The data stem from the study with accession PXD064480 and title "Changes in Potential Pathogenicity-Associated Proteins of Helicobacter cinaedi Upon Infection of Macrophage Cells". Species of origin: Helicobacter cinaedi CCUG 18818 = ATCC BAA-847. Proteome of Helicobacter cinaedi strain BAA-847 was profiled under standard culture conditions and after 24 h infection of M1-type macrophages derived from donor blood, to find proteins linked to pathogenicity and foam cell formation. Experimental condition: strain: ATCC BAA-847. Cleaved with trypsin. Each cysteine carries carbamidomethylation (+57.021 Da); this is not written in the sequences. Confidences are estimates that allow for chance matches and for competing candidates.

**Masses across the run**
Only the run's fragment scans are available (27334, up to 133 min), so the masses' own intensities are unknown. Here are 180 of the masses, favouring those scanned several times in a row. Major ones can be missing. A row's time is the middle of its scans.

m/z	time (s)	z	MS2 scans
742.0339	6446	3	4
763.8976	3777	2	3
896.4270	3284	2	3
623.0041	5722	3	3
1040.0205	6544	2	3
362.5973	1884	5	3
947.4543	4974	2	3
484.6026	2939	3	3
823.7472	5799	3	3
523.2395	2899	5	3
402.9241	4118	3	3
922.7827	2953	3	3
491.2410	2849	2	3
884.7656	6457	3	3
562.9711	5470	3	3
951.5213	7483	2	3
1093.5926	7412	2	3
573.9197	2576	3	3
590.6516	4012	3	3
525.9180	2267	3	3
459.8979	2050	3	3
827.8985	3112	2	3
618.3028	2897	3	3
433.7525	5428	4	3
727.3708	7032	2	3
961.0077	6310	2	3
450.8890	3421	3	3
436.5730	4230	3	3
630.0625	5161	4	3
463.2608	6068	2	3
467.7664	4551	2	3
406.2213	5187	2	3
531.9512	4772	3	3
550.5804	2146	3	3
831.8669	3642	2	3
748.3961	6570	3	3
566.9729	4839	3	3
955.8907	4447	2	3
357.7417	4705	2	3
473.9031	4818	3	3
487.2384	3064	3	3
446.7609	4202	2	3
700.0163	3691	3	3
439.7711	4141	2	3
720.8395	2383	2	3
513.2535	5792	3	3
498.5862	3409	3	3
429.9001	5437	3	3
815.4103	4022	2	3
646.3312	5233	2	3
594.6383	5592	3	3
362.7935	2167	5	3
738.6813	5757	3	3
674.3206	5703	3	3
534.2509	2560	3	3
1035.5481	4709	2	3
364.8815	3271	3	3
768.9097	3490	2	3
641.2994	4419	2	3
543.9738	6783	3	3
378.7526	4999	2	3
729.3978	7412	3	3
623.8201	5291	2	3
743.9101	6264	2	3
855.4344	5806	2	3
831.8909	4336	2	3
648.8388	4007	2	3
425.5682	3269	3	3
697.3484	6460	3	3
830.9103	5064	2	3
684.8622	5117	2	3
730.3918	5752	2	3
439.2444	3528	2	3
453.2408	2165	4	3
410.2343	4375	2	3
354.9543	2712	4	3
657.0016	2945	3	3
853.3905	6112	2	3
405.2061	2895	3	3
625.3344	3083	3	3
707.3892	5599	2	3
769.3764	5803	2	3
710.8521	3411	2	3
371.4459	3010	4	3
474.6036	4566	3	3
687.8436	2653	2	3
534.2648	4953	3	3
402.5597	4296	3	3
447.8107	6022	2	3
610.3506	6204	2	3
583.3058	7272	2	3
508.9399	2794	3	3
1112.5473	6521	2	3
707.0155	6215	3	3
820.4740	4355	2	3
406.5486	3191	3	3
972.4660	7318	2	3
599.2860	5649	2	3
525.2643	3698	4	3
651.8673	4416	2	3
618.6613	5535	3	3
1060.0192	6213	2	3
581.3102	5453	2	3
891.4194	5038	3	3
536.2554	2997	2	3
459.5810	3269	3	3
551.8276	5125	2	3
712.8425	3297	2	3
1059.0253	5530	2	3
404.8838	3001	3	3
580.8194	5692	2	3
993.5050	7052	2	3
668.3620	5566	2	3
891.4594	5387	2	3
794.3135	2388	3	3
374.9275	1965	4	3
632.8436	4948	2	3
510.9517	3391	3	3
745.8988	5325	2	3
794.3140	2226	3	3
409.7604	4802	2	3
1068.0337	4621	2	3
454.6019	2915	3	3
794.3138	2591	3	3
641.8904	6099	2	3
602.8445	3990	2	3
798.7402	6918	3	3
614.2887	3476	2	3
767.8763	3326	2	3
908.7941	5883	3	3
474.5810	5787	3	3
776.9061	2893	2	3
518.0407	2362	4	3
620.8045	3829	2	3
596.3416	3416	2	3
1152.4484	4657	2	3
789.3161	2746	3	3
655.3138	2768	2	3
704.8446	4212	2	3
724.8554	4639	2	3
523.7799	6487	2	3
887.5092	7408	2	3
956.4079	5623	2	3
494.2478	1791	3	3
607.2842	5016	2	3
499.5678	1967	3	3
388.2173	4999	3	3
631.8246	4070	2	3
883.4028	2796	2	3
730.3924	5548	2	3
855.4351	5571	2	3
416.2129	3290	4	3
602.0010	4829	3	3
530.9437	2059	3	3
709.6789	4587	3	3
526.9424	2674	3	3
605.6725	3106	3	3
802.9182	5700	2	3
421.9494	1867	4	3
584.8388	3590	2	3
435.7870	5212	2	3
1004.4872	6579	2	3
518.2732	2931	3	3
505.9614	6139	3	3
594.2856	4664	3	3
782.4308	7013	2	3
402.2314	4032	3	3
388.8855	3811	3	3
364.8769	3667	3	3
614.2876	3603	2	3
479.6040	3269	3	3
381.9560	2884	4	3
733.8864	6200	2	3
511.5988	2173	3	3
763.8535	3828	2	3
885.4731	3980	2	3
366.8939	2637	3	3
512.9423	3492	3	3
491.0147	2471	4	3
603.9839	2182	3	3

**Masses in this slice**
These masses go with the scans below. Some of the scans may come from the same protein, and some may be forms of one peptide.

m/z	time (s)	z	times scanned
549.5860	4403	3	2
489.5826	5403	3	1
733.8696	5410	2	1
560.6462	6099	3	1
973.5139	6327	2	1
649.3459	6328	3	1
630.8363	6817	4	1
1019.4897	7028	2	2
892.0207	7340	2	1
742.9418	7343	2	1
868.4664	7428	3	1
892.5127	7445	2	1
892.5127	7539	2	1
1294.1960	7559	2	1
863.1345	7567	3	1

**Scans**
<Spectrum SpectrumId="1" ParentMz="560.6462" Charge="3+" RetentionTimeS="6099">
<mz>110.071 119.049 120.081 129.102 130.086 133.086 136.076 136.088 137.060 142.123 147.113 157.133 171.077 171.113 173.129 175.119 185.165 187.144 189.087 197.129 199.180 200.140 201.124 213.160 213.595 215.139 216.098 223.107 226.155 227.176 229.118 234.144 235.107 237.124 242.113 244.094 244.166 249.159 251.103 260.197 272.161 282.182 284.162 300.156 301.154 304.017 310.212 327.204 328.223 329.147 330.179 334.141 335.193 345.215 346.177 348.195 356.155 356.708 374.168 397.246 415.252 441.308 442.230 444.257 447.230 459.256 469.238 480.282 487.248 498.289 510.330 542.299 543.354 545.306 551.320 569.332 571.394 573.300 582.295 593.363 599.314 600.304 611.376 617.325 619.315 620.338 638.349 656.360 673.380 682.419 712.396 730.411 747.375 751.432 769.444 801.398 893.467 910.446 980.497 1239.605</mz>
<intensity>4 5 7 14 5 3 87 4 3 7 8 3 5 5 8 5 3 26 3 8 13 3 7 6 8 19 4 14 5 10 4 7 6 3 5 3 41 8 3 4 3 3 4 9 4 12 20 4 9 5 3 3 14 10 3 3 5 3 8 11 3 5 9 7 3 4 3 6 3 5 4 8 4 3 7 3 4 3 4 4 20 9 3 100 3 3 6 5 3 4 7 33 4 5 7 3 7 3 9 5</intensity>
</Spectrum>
Potential peptides:
#1 ITLLSTASYIGTNTPK	near certain, 99%
From: Homoserine O-acetyltransferase (metAA, A0AAI8MLH4)
Ions assigned: 129.102 (y1-H2O) | 130.086 (y1-NH3) | 136.076 (imm(Y)) | 147.113 (y1) | 171.077 (int ST-H2O) | 171.113 (int IG) | 173.129 (int LS-CO) | 187.144 (a2) | 189.087 (int ST) | 197.129 (b2-H2O) | 199.180 (int LL-CO) | 201.124 (int LS) | 215.139 (b2) | 216.098 (int TN) | 223.107 (int SY-CO) | 226.155 (y2-H2O) | 227.176 (int LL) | 244.166 (y2) | 251.103 (int SY) | 272.161 (int IGT) | 310.212 (b3-H2O) | 327.204 (y3-H2O) | 328.223 (b3) | 345.215 (y3) | 356.708 (y7-H2O^2) | 374.168 (int GTNT) | 415.252 (int TLLS) | 441.308 (b4) | 442.230 (y4-NH3) | 459.256 (y4) | 510.330 (b5-H2O) | 542.299 (y5-H2O) | 599.314 (y6-H2O) | 600.304 (y6-NH3) | 611.376 (b6-H2O) | 617.325 (y6) | 682.419 (b7-H2O) | 712.396 (y7-H2O) | 730.411 (y7) | 769.444 (b8-H2O) | 893.467 (y8) | 980.497 (y9)

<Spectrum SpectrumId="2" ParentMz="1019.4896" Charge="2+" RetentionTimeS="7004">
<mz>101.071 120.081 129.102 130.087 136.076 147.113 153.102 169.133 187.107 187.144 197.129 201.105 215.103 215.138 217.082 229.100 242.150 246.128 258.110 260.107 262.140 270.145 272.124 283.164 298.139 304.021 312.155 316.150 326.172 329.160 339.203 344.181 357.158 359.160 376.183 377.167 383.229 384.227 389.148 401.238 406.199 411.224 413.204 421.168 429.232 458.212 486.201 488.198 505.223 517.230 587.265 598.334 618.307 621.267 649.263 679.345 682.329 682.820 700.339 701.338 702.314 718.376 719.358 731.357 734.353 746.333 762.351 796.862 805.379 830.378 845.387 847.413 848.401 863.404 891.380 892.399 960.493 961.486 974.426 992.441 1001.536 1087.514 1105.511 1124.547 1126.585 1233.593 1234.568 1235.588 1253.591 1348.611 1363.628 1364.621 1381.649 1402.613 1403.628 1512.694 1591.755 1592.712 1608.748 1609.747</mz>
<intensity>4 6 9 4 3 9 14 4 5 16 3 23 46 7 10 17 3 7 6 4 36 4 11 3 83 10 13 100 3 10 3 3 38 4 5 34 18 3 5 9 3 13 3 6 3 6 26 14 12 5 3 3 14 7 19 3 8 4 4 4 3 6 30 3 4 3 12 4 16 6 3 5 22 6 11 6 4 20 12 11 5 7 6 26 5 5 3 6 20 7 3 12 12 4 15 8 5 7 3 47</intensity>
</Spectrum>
Potential peptides: none found

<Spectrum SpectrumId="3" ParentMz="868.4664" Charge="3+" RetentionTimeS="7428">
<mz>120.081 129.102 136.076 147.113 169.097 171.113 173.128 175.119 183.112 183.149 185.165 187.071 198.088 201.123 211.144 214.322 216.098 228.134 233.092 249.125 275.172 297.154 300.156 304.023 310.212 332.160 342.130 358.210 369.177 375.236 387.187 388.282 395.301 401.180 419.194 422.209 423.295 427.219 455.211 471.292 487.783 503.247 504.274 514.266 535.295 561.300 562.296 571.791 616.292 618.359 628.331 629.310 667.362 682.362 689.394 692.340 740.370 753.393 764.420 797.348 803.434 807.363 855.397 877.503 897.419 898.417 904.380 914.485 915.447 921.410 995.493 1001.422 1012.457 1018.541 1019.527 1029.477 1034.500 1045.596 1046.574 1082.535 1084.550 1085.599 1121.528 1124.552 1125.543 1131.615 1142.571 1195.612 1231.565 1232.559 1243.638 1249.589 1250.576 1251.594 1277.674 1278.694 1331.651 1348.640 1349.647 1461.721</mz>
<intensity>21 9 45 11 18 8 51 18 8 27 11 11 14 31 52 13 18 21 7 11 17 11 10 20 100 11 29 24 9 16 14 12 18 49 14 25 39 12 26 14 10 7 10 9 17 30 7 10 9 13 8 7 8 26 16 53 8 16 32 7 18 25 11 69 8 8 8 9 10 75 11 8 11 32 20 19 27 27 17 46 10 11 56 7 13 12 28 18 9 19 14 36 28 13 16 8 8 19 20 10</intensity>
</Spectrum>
Potential peptides:
#1 PIVIPEDIPAYSLLSQNAFIM(ox)GAK	near certain, 99%
From: Homoserine O-acetyltransferase (metAA, A0AAI8MLH4)
Ions assigned: 120.081 (imm(F)) | 129.102 (y1-H2O) | 136.076 (imm(Y)) | 147.113 (y1) | 183.149 (a2) | 201.123 (y2-NH3) | 211.144 (b2) | 275.172 (y3) | 310.212 (b3) | 332.160 (int PAY) | 342.130 (int PED) | 358.210 (y4-CH4SO) | 395.301 (a4) | 401.180 (int SQNA) | 419.194 (int PAYS) | 422.209 (y4) | 423.295 (b4) | 455.211 (int IPED) | 471.292 (y5-CH4SO) | 535.295 (y5) | 618.359 (y6-CH4SO) | 682.362 (y6) | 689.394 (y7-CH4SO) | 753.393 (y7) | 764.420 (b7) | 877.503 (b8) | 995.493 (y9) | 1045.596 (b10) | 1082.535 (y10) | 1131.615 (y11-CH4SO) | 1195.612 (y11) | 1277.674 (b12-H2O)

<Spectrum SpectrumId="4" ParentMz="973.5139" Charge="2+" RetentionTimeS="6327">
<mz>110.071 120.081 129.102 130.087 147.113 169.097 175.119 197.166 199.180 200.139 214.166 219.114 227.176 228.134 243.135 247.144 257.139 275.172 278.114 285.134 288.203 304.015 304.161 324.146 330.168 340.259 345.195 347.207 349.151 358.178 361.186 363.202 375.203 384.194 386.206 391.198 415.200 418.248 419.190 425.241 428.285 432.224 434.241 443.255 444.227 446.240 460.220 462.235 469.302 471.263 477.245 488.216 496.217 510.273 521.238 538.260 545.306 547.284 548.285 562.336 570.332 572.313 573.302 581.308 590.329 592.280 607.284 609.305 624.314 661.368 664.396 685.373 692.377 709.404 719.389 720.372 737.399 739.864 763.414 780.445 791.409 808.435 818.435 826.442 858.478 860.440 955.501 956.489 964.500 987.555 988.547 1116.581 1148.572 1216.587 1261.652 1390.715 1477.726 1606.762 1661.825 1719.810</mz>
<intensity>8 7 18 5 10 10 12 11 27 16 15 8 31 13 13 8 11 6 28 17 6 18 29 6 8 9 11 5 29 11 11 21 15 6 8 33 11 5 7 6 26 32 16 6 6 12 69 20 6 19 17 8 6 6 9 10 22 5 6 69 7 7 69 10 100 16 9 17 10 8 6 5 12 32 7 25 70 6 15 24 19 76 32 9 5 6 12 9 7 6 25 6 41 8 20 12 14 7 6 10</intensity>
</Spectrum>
Potential peptides:
#1 ILLESELCGISALKDER	near certain, 99%
From: Homoserine O-acetyltransferase (metAA, A0AAI8MLH4)
Ions assigned: 175.119 (y1) | 199.180 (a2) | 227.176 (b2) | 304.161 (y2) | 340.259 (b3) | 419.190 (y3) | 469.302 (b4) | 547.284 (y4) | 685.373 (b6) | 780.445 (b7-H2O) | 818.435 (y7) | 860.440 (y15^2) | 964.500 (parent-H2O^2) | 988.547 (y9) | 1148.572 (y10) | 1261.652 (y11) | 1390.715 (y12) | 1477.726 (y13) | 1606.762 (y14)

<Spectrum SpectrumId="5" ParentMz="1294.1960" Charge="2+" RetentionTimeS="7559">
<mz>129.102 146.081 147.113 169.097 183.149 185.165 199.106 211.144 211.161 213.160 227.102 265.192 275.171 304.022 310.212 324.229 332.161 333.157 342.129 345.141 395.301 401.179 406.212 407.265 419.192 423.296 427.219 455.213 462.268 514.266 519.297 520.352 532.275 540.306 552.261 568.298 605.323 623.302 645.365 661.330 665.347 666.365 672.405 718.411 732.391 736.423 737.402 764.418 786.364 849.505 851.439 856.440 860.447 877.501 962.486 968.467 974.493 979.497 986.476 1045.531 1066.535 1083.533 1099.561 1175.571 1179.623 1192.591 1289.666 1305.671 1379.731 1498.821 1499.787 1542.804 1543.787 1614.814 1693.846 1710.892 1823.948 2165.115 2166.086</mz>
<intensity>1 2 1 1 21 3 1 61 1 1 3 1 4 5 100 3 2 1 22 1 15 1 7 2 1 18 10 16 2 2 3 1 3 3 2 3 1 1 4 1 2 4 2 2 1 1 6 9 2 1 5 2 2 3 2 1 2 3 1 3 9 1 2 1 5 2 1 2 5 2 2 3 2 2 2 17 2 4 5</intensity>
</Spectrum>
Relative to scan 3, the neutral mass is about 16.00 Da lighter. The peaks in common include that scan's b2, b3, b4, b7, b8, y1 and y3. Shifted by that mass: scan 3's y4 to 406.212, y5 to 519.297, y6 to 666.365, y7 to 737.402, y9 to 979.497.
Potential peptides:
#1 PIVIPEDIPAYSLLSQNAFIMGAK	near certain, 99%
From: Homoserine O-acetyltransferase (metAA, A0AAI8MLH4)
Ions assigned: 129.102 (y1-H2O) | 147.113 (y1) | 169.097 (int PA) | 183.149 (a2) | 185.165 (int IV-CO) | 199.106 (int PE-CO) | 211.144 (b2) | 213.160 (int IV) | 227.102 (int PE) | 275.171 (y3) | 310.212 (b3) | 332.161 (int PAY) | 333.157 (int NAF) | 342.129 (int PED) | 395.301 (a4) | 401.179 (int SQNA) | 406.212 (y4) | 419.192 (int PAYS) | 423.296 (b4) | 455.213 (int IPED) | 519.297 (y5) | 520.352 (b5) | 532.275 (int PAYSL) | 623.302 (int PEDIPA) | 645.365 (int PAYSLL) | 666.365 (y6) | 736.423 (a7) | 737.402 (y7) | 764.418 (b7) | 849.505 (a8) | 851.439 (y8) | 877.501 (b8) | 962.486 (y9-NH3) | 979.497 (y9) | 1066.535 (y10) | 1179.623 (y11) | 1379.731 (y13) | 1542.804 (y14) | 1693.846 (y16-NH3) | 1710.892 (y16) | 1823.948 (y17) | 2165.115 (y20)

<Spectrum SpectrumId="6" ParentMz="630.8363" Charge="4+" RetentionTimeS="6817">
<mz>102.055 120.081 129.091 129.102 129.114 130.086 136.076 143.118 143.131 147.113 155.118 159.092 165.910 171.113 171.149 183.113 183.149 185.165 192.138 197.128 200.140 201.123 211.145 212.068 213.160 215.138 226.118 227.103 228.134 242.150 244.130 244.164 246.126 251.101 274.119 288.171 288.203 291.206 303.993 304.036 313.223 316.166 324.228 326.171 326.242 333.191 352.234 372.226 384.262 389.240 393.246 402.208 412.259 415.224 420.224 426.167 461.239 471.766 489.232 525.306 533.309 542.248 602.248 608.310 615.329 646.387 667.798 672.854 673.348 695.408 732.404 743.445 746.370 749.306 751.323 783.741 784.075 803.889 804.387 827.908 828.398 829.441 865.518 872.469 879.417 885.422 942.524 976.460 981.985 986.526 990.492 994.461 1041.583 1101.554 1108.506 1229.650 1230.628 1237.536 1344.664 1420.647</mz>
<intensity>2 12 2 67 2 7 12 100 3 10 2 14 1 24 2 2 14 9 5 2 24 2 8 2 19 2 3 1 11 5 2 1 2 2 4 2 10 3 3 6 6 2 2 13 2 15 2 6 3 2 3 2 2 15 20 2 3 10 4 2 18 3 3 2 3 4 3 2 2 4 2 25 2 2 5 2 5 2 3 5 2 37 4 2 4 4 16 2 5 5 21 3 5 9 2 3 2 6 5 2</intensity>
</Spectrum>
Potential peptides:
#1 GLGIAKPLDYFDKDNEPILSWK at M+1	near certain, 99%
From: Homoserine O-acetyltransferase (metAA, A0AAI8MLH4)
Ions assigned: 102.055 (imm(E)) | 120.081 (imm(F)) | 129.102 (y1-H2O) | 130.086 (y1-NH3) | 136.076 (imm(Y)) | 143.118 (a2) | 147.113 (y1) | 159.092 (imm(W)) | 171.113 (b2) | 183.113 (int LS-H2O) | 183.149 (int PL-CO) | 200.140 (a3) | 201.123 (int LS) | 211.145 (int PL) | 227.103 (int EP) | 228.134 (b3) | 242.150 (int GIA) | 244.130 (int DK) | 246.126 (int SW-CO) | 274.119 (int SW) | 313.223 (int IAK) | 316.166 (y2-NH3) | 324.228 (int PIL) | 326.171 (int PLD) | 333.191 (y2) | 372.226 (y6^2) | 384.262 (a5) | 412.259 (b5) | 420.224 (y3) | 426.167 (int DYF) | 489.232 (int PLDY) | 533.309 (y4) | 615.329 (y10^2) | 646.387 (y5) | 743.445 (y6) | 746.370 (y12^2) | 783.741 (y20^3) | 784.075 (y20^3+i) | 827.908 (y13^2) | 865.518 (b9) | 885.422 (y14^2) | 981.985 (y16-NH3^2) | 986.526 (y8) | 990.492 (y16^2) | 1101.554 (y9) | 1229.650 (y10)

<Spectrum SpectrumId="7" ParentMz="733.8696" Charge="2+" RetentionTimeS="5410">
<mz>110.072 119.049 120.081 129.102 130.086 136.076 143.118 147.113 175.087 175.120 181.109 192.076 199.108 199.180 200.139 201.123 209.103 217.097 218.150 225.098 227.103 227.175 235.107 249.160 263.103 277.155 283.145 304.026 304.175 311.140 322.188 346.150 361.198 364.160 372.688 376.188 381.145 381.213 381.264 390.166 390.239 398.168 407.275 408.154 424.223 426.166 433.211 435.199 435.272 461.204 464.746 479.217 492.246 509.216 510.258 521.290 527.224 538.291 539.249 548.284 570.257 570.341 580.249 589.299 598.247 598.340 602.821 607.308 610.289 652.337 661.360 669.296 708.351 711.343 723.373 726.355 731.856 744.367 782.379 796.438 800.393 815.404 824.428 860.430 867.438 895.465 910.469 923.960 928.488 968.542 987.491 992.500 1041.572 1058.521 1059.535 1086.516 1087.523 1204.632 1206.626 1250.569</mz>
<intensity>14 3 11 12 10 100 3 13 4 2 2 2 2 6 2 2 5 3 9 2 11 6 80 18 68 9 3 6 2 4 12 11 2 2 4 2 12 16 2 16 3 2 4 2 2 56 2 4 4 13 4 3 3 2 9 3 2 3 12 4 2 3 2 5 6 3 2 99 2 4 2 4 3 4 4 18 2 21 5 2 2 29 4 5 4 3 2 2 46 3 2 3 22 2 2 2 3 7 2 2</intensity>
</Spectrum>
Potential peptides:
#1 DFYILAHPEYAK	near certain, 99%
From: Homoserine O-acetyltransferase (metAA, A0AAI8MLH4)
Ions assigned: 110.072 (imm(H)) | 120.081 (imm(F)) | 129.102 (y1-H2O) | 130.086 (y1-NH3) | 136.076 (imm(Y)) | 147.113 (y1) | 181.109 (int AH-CO) | 199.108 (int PE-CO) | 199.180 (int IL-CO) | 200.139 (y2-H2O) | 201.123 (y2-NH3) | 209.103 (int AH) | 218.150 (y2) | 227.103 (int PE) | 227.175 (int IL) | 235.107 (a2) | 249.160 (int YI-CO) | 263.103 (b2) | 277.155 (int YI) | 283.145 (int FY-CO) | 311.140 (int FY) | 322.188 (int LAH) | 346.150 (int HPE-H2O) | 364.160 (int HPE) | 372.688 (y6^2) | 381.213 (y3) | 390.166 (int PEY) | 390.239 (int YIL) | 398.168 (a3) | 408.154 (b3-H2O) | 424.223 (int FYI) | 426.166 (b3) | 435.199 (int AHPE) | 435.272 (int ILAH) | 461.204 (int PEYA) | 464.746 (y8^2) | 492.246 (y4-H2O) | 510.258 (y4) | 521.290 (y9^2) | 527.224 (int HPEY) | 539.249 (b4) | 589.299 (y5-H2O) | 602.821 (y10^2) | 607.308 (y5) | 652.337 (b5) | 723.373 (b6) | 726.355 (y6-H2O) | 744.367 (y6) | 815.404 (y7) | 860.430 (b7) | 910.469 (y8-H2O) | 928.488 (y8) | 1041.572 (y9) | 1086.516 (b9) | 1087.523 (b9+i) | 1204.632 (y10)

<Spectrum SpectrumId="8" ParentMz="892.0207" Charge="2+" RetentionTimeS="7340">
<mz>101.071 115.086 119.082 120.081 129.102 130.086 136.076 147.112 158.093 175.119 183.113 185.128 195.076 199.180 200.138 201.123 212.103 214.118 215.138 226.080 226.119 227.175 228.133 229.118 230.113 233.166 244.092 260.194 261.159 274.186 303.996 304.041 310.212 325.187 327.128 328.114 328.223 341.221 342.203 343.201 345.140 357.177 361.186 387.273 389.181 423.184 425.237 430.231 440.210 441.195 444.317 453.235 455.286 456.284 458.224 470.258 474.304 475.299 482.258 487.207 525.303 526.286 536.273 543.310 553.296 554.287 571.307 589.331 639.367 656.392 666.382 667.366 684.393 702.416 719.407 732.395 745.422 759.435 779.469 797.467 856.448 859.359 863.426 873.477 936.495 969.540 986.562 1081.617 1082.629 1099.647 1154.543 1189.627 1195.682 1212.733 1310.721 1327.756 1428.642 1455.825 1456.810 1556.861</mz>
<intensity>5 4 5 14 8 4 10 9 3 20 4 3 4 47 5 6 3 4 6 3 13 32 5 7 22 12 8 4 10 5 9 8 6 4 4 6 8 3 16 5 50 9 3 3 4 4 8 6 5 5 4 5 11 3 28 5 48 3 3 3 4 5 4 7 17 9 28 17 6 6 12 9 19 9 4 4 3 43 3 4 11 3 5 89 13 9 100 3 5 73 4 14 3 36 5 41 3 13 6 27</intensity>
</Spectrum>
Potential peptides:
#1 IITQDLLLNGLDSIVR	near certain, 99%
From: Homoserine O-acetyltransferase (metAA, A0AAI8MLH4)
Ions assigned: 101.071 (imm(Q)) | 158.093 (y1-NH3) | 175.119 (y1) | 183.113 (int SI-H2O) | 199.180 (a2) | 200.138 (int LN-CO) | 201.123 (int SI) | 212.103 (int TQ-H2O) | 215.138 (int IT) | 227.175 (b2) | 228.133 (int LN) | 229.118 (int DL) | 230.113 (int TQ) | 244.092 (int QD) | 274.186 (y2) | 310.212 (b3-H2O) | 327.128 (int TQD-H2O) | 328.223 (b3) | 342.203 (int DLL) | 345.140 (int TQD) | 357.177 (int QDL) | 387.273 (y3) | 455.286 (int DLLL) | 456.284 (b4) | 458.224 (int ITQD) | 470.258 (int QDLL) | 474.304 (y4) | 543.310 (a5) | 553.296 (b5-H2O) | 554.287 (b5-NH3) | 571.307 (b5) | 589.331 (y5) | 666.382 (b6-H2O) | 667.366 (b6-NH3) | 684.393 (b6) | 702.416 (y6) | 719.407 (y13-H2O^2) | 759.435 (y7) | 779.469 (b7-H2O) | 797.467 (b7) | 856.448 (y8-NH3) | 873.477 (y8) | 969.540 (y9-NH3) | 986.562 (y9) | 1081.617 (b10) | 1082.629 (y10-NH3) | 1099.647 (y10) | 1212.733 (y11) | 1310.721 (y12-NH3) | 1327.756 (y12) | 1455.825 (y13) | 1556.861 (y14)

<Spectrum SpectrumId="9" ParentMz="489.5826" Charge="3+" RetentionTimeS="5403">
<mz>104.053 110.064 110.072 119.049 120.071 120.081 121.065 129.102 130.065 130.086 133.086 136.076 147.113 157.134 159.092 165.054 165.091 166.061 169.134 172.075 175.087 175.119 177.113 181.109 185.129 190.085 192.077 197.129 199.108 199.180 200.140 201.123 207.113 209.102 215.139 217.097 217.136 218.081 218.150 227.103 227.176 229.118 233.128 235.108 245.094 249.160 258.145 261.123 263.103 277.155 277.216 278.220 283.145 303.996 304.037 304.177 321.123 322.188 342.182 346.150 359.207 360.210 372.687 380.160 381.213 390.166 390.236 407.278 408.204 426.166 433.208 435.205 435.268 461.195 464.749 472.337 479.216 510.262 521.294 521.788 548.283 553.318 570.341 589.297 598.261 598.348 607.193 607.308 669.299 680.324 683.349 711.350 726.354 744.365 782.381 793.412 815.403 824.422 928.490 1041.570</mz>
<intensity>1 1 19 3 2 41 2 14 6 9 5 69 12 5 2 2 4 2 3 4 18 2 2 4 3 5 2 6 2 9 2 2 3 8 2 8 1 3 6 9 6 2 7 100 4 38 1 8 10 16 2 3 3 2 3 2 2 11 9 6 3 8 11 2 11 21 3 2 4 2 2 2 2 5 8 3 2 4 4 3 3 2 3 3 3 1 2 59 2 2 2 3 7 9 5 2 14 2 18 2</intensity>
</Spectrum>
The same neutral mass as scan 7, at another charge and at about the same time. Recurring here: that scan's y5, y6, y6^2, y7, y8, y8^2, y9 and y9^2.
Potential peptides:
#1 DFYILAHPEYAK	near certain, 99%
From: Homoserine O-acetyltransferase (metAA, A0AAI8MLH4)
Ions assigned: 110.072 (imm(H)) | 120.081 (imm(F)) | 129.102 (y1-H2O) | 130.086 (y1-NH3) | 136.076 (imm(Y)) | 147.113 (y1) | 157.134 (int LA-CO) | 181.109 (int AH-CO) | 185.129 (int LA) | 199.108 (int PE-CO) | 199.180 (int IL-CO) | 200.140 (y2-H2O) | 201.123 (y2-NH3) | 209.102 (int AH) | 218.150 (y2) | 227.103 (int PE) | 227.176 (int IL) | 235.108 (a2) | 245.094 (b2-H2O) | 249.160 (int YI-CO) | 263.103 (b2) | 277.155 (int YI) | 322.188 (int LAH) | 372.687 (y6^2) | 381.213 (y3) | 390.166 (int PEY) | 390.236 (int YIL) | 408.204 (y7^2) | 426.166 (b3) | 435.268 (int ILAH) | 464.749 (y8^2) | 510.262 (y4) | 521.294 (y9^2) | 589.297 (y5-H2O) | 607.308 (y5) | 726.354 (y6-H2O) | 744.365 (y6) | 815.403 (y7) | 928.490 (y8) | 1041.570 (y9)

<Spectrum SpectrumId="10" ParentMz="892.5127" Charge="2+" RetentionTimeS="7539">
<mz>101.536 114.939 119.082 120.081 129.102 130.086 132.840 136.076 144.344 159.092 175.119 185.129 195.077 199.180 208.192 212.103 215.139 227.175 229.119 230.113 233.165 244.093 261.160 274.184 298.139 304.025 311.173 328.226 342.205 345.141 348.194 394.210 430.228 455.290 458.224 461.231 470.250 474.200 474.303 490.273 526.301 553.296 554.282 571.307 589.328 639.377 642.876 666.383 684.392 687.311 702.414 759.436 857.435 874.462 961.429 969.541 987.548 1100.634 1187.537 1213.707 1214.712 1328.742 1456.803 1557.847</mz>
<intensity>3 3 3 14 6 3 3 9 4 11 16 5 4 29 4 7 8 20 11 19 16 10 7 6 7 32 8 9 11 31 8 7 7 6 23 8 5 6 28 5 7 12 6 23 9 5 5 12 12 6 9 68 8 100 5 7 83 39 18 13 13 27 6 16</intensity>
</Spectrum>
Relative to scan 8, this peptide measures about 0.98 Da heavier. Shared peaks include that scan's b5, b6, y1, y2, y4, y5, y6 and y7. Shifted by that mass: that scan's y8 to 874.462, y9 to 987.548, y10 to 1100.634, y11 to 1213.707, y12 to 1328.742.
Potential peptides:
#1 IITQDLLLN(deam)GLDSIVR	near certain, 99%
From: Homoserine O-acetyltransferase (metAA, A0AAI8MLH4)
Ions assigned: 175.119 (y1) | 199.180 (a2) | 212.103 (int TQ-H2O) | 215.139 (int IT) | 227.175 (b2) | 229.119 (int DL) | 230.113 (int TQ) | 244.093 (int QD) | 274.184 (y2) | 328.226 (b3) | 342.205 (int DLL) | 345.141 (int TQD) | 458.224 (int ITQD) | 474.303 (y4) | 553.296 (b5-H2O) | 554.282 (b5-NH3) | 571.307 (b5) | 589.328 (y5) | 666.383 (b6-H2O) | 684.392 (b6) | 702.414 (y6) | 759.436 (y7) | 857.435 (y8-NH3) | 874.462 (y8) | 969.541 (y9-H2O) | 987.548 (y9) | 1100.634 (y10) | 1213.707 (y11) | 1214.712 (y11+i) | 1328.742 (y12) | 1456.803 (y13) | 1557.847 (y14)

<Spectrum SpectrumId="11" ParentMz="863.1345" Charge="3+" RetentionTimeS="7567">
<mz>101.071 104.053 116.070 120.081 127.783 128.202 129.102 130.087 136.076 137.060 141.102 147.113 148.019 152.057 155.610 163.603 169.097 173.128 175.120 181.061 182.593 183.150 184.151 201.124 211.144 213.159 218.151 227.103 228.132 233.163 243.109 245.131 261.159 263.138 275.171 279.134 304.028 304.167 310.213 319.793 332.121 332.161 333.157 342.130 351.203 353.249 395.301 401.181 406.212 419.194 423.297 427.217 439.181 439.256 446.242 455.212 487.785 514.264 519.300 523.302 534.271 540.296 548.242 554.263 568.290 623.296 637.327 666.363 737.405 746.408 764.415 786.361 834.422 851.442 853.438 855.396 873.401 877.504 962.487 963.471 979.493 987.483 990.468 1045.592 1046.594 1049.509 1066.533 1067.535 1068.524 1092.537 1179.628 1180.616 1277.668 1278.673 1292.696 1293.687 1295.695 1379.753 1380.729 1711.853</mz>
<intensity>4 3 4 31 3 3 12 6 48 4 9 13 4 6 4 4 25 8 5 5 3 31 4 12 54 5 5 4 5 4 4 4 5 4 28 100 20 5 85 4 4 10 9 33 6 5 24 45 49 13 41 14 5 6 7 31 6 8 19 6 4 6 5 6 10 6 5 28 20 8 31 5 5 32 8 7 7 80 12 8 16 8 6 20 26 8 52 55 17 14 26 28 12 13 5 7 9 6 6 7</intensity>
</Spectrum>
Same neutral mass as scan 5, at another charge and at about the same time. Shared peaks include scan 5's y5, y6, y7, y8, y9, y10, y11 and y13.
Potential peptides:
#1 PIVIPEDIPAYSLLSQNAFIMGAK	near certain, 99%
From: Homoserine O-acetyltransferase (metAA, A0AAI8MLH4)
Ions assigned: 101.071 (imm(Q)) | 104.053 (imm(M)) | 120.081 (imm(F)) | 129.102 (y1-H2O) | 130.087 (y1-NH3) | 136.076 (imm(Y)) | 141.102 (int PA-CO) | 147.113 (y1) | 169.097 (int PA) | 183.150 (a2) | 201.124 (y2-NH3) | 211.144 (b2) | 213.159 (int IV) | 218.151 (y2) | 227.103 (int PE) | 233.163 (int FI-CO) | 243.109 (int QN) | 245.131 (int IM) | 261.159 (int FI) | 275.171 (y3) | 310.213 (b3) | 332.161 (int PAY) | 333.157 (int NAF) | 342.130 (int PED) | 395.301 (a4) | 401.181 (int SQNA) | 406.212 (y4) | 419.194 (int PAYS) | 423.297 (b4) | 439.256 (int VIPE) | 446.242 (int NAFI) | 455.212 (int IPED) | 519.300 (y5) | 666.363 (y6) | 737.405 (y7) | 746.408 (b7-H2O) | 764.415 (b7) | 834.422 (y8-NH3) | 851.442 (y8) | 877.504 (b8) | 962.487 (y9-NH3) | 979.493 (y9) | 1045.592 (b10) | 1046.594 (b10+i) | 1049.509 (y10-NH3) | 1066.533 (y10) | 1067.535 (y10+i) | 1179.628 (y11) | 1180.616 (y22-NH3^2) | 1277.668 (b12-H2O) | 1278.673 (b12-H2O+i) | 1292.696 (y12) | 1295.695 (b12) | 1379.753 (y13)

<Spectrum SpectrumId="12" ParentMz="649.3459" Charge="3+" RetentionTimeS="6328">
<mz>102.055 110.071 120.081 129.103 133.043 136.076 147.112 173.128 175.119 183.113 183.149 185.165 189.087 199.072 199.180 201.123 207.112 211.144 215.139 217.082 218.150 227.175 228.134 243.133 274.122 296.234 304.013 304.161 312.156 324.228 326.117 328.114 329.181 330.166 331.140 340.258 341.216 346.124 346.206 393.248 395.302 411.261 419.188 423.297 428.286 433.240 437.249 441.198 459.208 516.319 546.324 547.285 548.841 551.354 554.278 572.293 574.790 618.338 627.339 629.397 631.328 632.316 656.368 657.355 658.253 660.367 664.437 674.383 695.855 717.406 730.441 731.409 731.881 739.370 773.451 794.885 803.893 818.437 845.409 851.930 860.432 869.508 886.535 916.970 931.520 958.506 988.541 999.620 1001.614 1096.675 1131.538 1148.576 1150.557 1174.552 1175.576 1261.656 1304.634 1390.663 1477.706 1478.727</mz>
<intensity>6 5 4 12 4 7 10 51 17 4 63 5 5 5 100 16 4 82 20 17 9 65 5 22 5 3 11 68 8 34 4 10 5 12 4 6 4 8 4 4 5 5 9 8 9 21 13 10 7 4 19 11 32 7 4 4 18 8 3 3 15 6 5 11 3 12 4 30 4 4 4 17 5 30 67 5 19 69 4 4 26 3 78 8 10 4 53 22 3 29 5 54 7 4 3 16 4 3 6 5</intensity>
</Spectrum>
Same neutral mass as scan 4, at another charge and at about the same time. Recurring here: that scan's y2, y3, y4, y7, y9, y10, y11 and y15^2.
Potential peptides:
#1 ILLESELCGISALKDER	near certain, 99%
From: Homoserine O-acetyltransferase (metAA, A0AAI8MLH4)
Ions assigned: 102.055 (imm(E)) | 133.043 (imm(C(cam))) | 175.119 (y1) | 189.087 (int ES-CO) | 199.072 (int ES-H2O) | 199.180 (a2) | 215.139 (int LE-CO) | 217.082 (int ES) | 227.175 (b2) | 243.133 (int LE) | 274.122 (int LC) | 304.161 (y2) | 312.156 (int LES-H2O) | 328.114 (int ESE-H2O) | 329.181 (int GISA) | 330.166 (int LES) | 340.258 (b3) | 346.124 (int ESE) | 419.188 (y3) | 459.208 (int LESE) | 547.285 (y4) | 574.790 (y10^2) | 631.328 (y11^2) | 660.367 (y5) | 695.855 (y12^2) | 731.409 (y6) | 739.370 (y13^2) | 794.885 (y14-H2O^2) | 803.893 (y14^2) | 818.437 (y7) | 860.432 (y15^2) | 916.970 (y16^2) | 931.520 (y8) | 988.541 (y9) | 1131.538 (y10-NH3) | 1148.576 (y10) | 1261.656 (y11)
Probably mixed in: SIPLIVQISQAK, charge 2, m/z 648.90; its peaks: 147.112 (y1) | 201.123 (b2) | 218.150 (y2) | 346.206 (y3) | 411.261 (b4) | 433.240 (y4) | 546.324 (y5) | 674.383 (y6) | 773.451 (y7) | 886.535 (y8) | 999.620 (y9) | 1096.675 (y10)

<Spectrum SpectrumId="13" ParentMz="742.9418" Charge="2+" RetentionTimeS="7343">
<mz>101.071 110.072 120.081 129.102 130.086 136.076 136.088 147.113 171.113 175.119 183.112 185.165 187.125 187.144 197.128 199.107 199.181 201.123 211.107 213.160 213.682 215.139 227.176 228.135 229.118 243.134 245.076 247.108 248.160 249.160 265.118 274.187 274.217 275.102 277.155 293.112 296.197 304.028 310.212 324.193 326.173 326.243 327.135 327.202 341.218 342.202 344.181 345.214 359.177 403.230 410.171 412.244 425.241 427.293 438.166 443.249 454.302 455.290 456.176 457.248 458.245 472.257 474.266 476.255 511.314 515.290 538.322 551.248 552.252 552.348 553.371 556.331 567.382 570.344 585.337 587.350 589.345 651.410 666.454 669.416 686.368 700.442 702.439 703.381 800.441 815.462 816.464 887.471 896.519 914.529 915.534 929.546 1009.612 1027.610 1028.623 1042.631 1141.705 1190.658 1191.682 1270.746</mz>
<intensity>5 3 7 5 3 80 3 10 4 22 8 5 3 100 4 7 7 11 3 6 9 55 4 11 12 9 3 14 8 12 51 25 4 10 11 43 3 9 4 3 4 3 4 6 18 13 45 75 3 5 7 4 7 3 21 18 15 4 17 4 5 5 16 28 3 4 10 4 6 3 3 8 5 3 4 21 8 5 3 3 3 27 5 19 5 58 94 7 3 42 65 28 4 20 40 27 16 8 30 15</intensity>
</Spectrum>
Potential peptides:
#1 TLEVLLINLMPTK	near certain, 99%
From: Homoserine O-acetyltransferase (metAA, A0AAI8MLH4)
Ions assigned: 129.102 (y1-H2O) | 130.086 (y1-NH3) | 147.113 (y1) | 187.144 (a2) | 197.128 (b2-H2O) | 215.139 (b2) | 248.160 (y2) | 324.193 (int LEV-H2O) | 326.173 (b3-H2O) | 326.243 (int VLL) | 327.202 (y3-H2O) | 341.218 (int LIN) | 342.202 (int LEV) | 344.181 (b3) | 345.214 (y3) | 359.177 (int NLM) | 425.241 (b4-H2O) | 443.249 (b4) | 454.302 (int LLIN) | 458.245 (y4-H2O) | 472.257 (int INLM) | 476.255 (y4) | 538.322 (b5-H2O) | 556.331 (b5) | 651.410 (b6-H2O) | 669.416 (b6) | 703.381 (y6) | 816.464 (y7) | 929.546 (y8) | 1042.631 (y9) | 1141.705 (y10) | 1270.746 (y11)
Probably mixed in: EYYLVDILAEVR, charge 2, m/z 741.90; its peaks: 175.119 (y1) | 274.187 (y2) | 293.112 (b2) | 403.230 (y3) | 456.176 (b3) | 474.266 (y4) | 587.350 (y5) | 815.462 (y7) | 914.529 (y8) | 1027.610 (y9)

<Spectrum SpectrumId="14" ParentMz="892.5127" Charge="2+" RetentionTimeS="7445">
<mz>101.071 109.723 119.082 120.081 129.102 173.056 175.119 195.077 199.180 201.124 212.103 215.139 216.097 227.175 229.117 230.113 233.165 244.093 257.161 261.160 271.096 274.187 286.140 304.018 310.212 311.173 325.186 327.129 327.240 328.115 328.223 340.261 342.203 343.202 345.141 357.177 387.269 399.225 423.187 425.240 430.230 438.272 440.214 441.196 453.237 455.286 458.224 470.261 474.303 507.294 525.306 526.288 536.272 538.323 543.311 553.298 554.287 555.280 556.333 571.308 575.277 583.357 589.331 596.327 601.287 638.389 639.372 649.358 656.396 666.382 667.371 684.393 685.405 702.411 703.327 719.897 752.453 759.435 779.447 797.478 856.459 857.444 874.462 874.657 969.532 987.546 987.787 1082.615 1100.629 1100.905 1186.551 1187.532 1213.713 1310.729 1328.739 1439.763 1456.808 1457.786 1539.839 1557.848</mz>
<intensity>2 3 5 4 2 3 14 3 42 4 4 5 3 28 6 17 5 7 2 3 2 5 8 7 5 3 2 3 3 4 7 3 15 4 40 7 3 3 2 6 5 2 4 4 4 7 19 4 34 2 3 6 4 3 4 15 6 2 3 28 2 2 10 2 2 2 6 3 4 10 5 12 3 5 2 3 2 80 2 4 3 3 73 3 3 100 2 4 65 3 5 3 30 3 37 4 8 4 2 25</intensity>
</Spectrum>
Same precursor as scan 10, but 2 min earlier. Shared peaks include scan 10's y7, y8, y9, y10, y11, y12, y13 and y14.
Potential peptides:
#1 IITQDLLLN(deam)GLDSIVR	near certain, 99%
From: Homoserine O-acetyltransferase (metAA, A0AAI8MLH4)
Ions assigned: 101.071 (imm(Q)) | 173.056 (int N(deam)G) | 175.119 (y1) | 199.180 (a2) | 201.124 (int SI) | 212.103 (int TQ-H2O) | 215.139 (int IT) | 216.097 (int QD-CO) | 227.175 (b2) | 229.117 (int DL) | 230.113 (int TQ) | 244.093 (int QD) | 257.161 (y2-NH3) | 274.187 (y2) | 286.140 (int LN(deam)G) | 310.212 (b3-H2O) | 327.129 (int TQD-H2O) | 328.223 (b3) | 340.261 (int LLL) | 342.203 (int DLL) | 345.141 (int TQD) | 357.177 (int QDL) | 387.269 (y3) | 399.225 (int LLN(deam)G) | 438.272 (b4-H2O) | 455.286 (int DLLL) | 458.224 (int ITQD) | 470.261 (int QDLL) | 474.303 (y4) | 543.311 (a5) | 553.298 (b5-H2O) | 554.287 (b5-NH3) | 571.308 (b5) | 589.331 (y5) | 656.396 (a6) | 666.382 (b6-H2O) | 667.371 (b6-NH3) | 684.393 (b6) | 702.411 (y6) | 719.897 (y13-H2O^2) | 759.435 (y7) | 797.478 (b7) | 856.459 (y8-H2O) | 857.444 (y8-NH3) | 874.462 (y8) | 969.532 (y9-H2O) | 987.546 (y9) | 1082.615 (b10) | 1100.629 (y10) | 1213.713 (y11) | 1310.729 (b12) | 1328.739 (y12) | 1439.763 (y13-NH3) | 1456.808 (y13) | 1539.839 (y14-H2O) | 1557.848 (y14)

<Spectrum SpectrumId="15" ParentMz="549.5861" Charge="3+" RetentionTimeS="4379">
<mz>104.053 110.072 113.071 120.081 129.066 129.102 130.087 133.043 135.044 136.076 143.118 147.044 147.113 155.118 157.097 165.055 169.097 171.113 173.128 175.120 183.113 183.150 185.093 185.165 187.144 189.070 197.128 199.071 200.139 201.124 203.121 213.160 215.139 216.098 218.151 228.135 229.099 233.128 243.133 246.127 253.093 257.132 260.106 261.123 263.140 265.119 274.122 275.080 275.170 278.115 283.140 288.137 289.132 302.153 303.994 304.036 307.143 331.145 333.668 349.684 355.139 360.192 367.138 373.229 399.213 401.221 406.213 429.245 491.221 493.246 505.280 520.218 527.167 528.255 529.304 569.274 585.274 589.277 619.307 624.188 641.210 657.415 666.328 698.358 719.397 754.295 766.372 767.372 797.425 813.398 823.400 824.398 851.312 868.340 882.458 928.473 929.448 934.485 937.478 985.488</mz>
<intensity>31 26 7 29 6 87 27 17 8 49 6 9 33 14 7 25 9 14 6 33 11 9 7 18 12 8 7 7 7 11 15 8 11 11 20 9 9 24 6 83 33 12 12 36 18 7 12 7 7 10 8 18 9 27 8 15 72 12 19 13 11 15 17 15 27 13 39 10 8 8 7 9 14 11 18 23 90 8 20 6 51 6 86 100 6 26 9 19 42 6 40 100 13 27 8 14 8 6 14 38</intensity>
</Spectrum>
Potential peptides: no peptide assigned

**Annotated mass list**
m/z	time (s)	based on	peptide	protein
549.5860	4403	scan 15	unknown	-
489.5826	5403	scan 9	DFYILAHPEYAK	metAA
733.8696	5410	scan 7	DFYILAHPEYAK	metAA
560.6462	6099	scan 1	ITLLSTASYIGTNTPK	metAA
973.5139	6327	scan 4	ILLESELCGISALKDER	metAA
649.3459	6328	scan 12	ILLESELCGISALKDER	metAA
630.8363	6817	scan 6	GLGIAKPLDYFDKDNEPILSWK at M+1	metAA
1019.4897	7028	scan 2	unknown	-
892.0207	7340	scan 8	IITQDLLLNGLDSIVR	metAA
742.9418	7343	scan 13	TLEVLLINLMPTK	metAA
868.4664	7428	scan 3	PIVIPEDIPAYSLLSQNAFIM(ox)GAK	metAA
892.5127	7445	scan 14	IITQDLLLN(deam)GLDSIVR	metAA
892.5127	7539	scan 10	IITQDLLLN(deam)GLDSIVR	metAA
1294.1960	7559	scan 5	PIVIPEDIPAYSLLSQNAFIMGAK	metAA
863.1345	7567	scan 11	PIVIPEDIPAYSLLSQNAFIMGAK	metAA

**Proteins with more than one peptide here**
- Scans 1, 3, 4, 5, 6, 7, 8, 9, 10, 11, 12, 13 and 14: 7 peptides of Homoserine O-acetyltransferase (metAA, A0AAI8MLH4). These scans cover residues 2-25, 34-46, 66-81, 171-186, 207-235 and 249-270 of its 293 residues.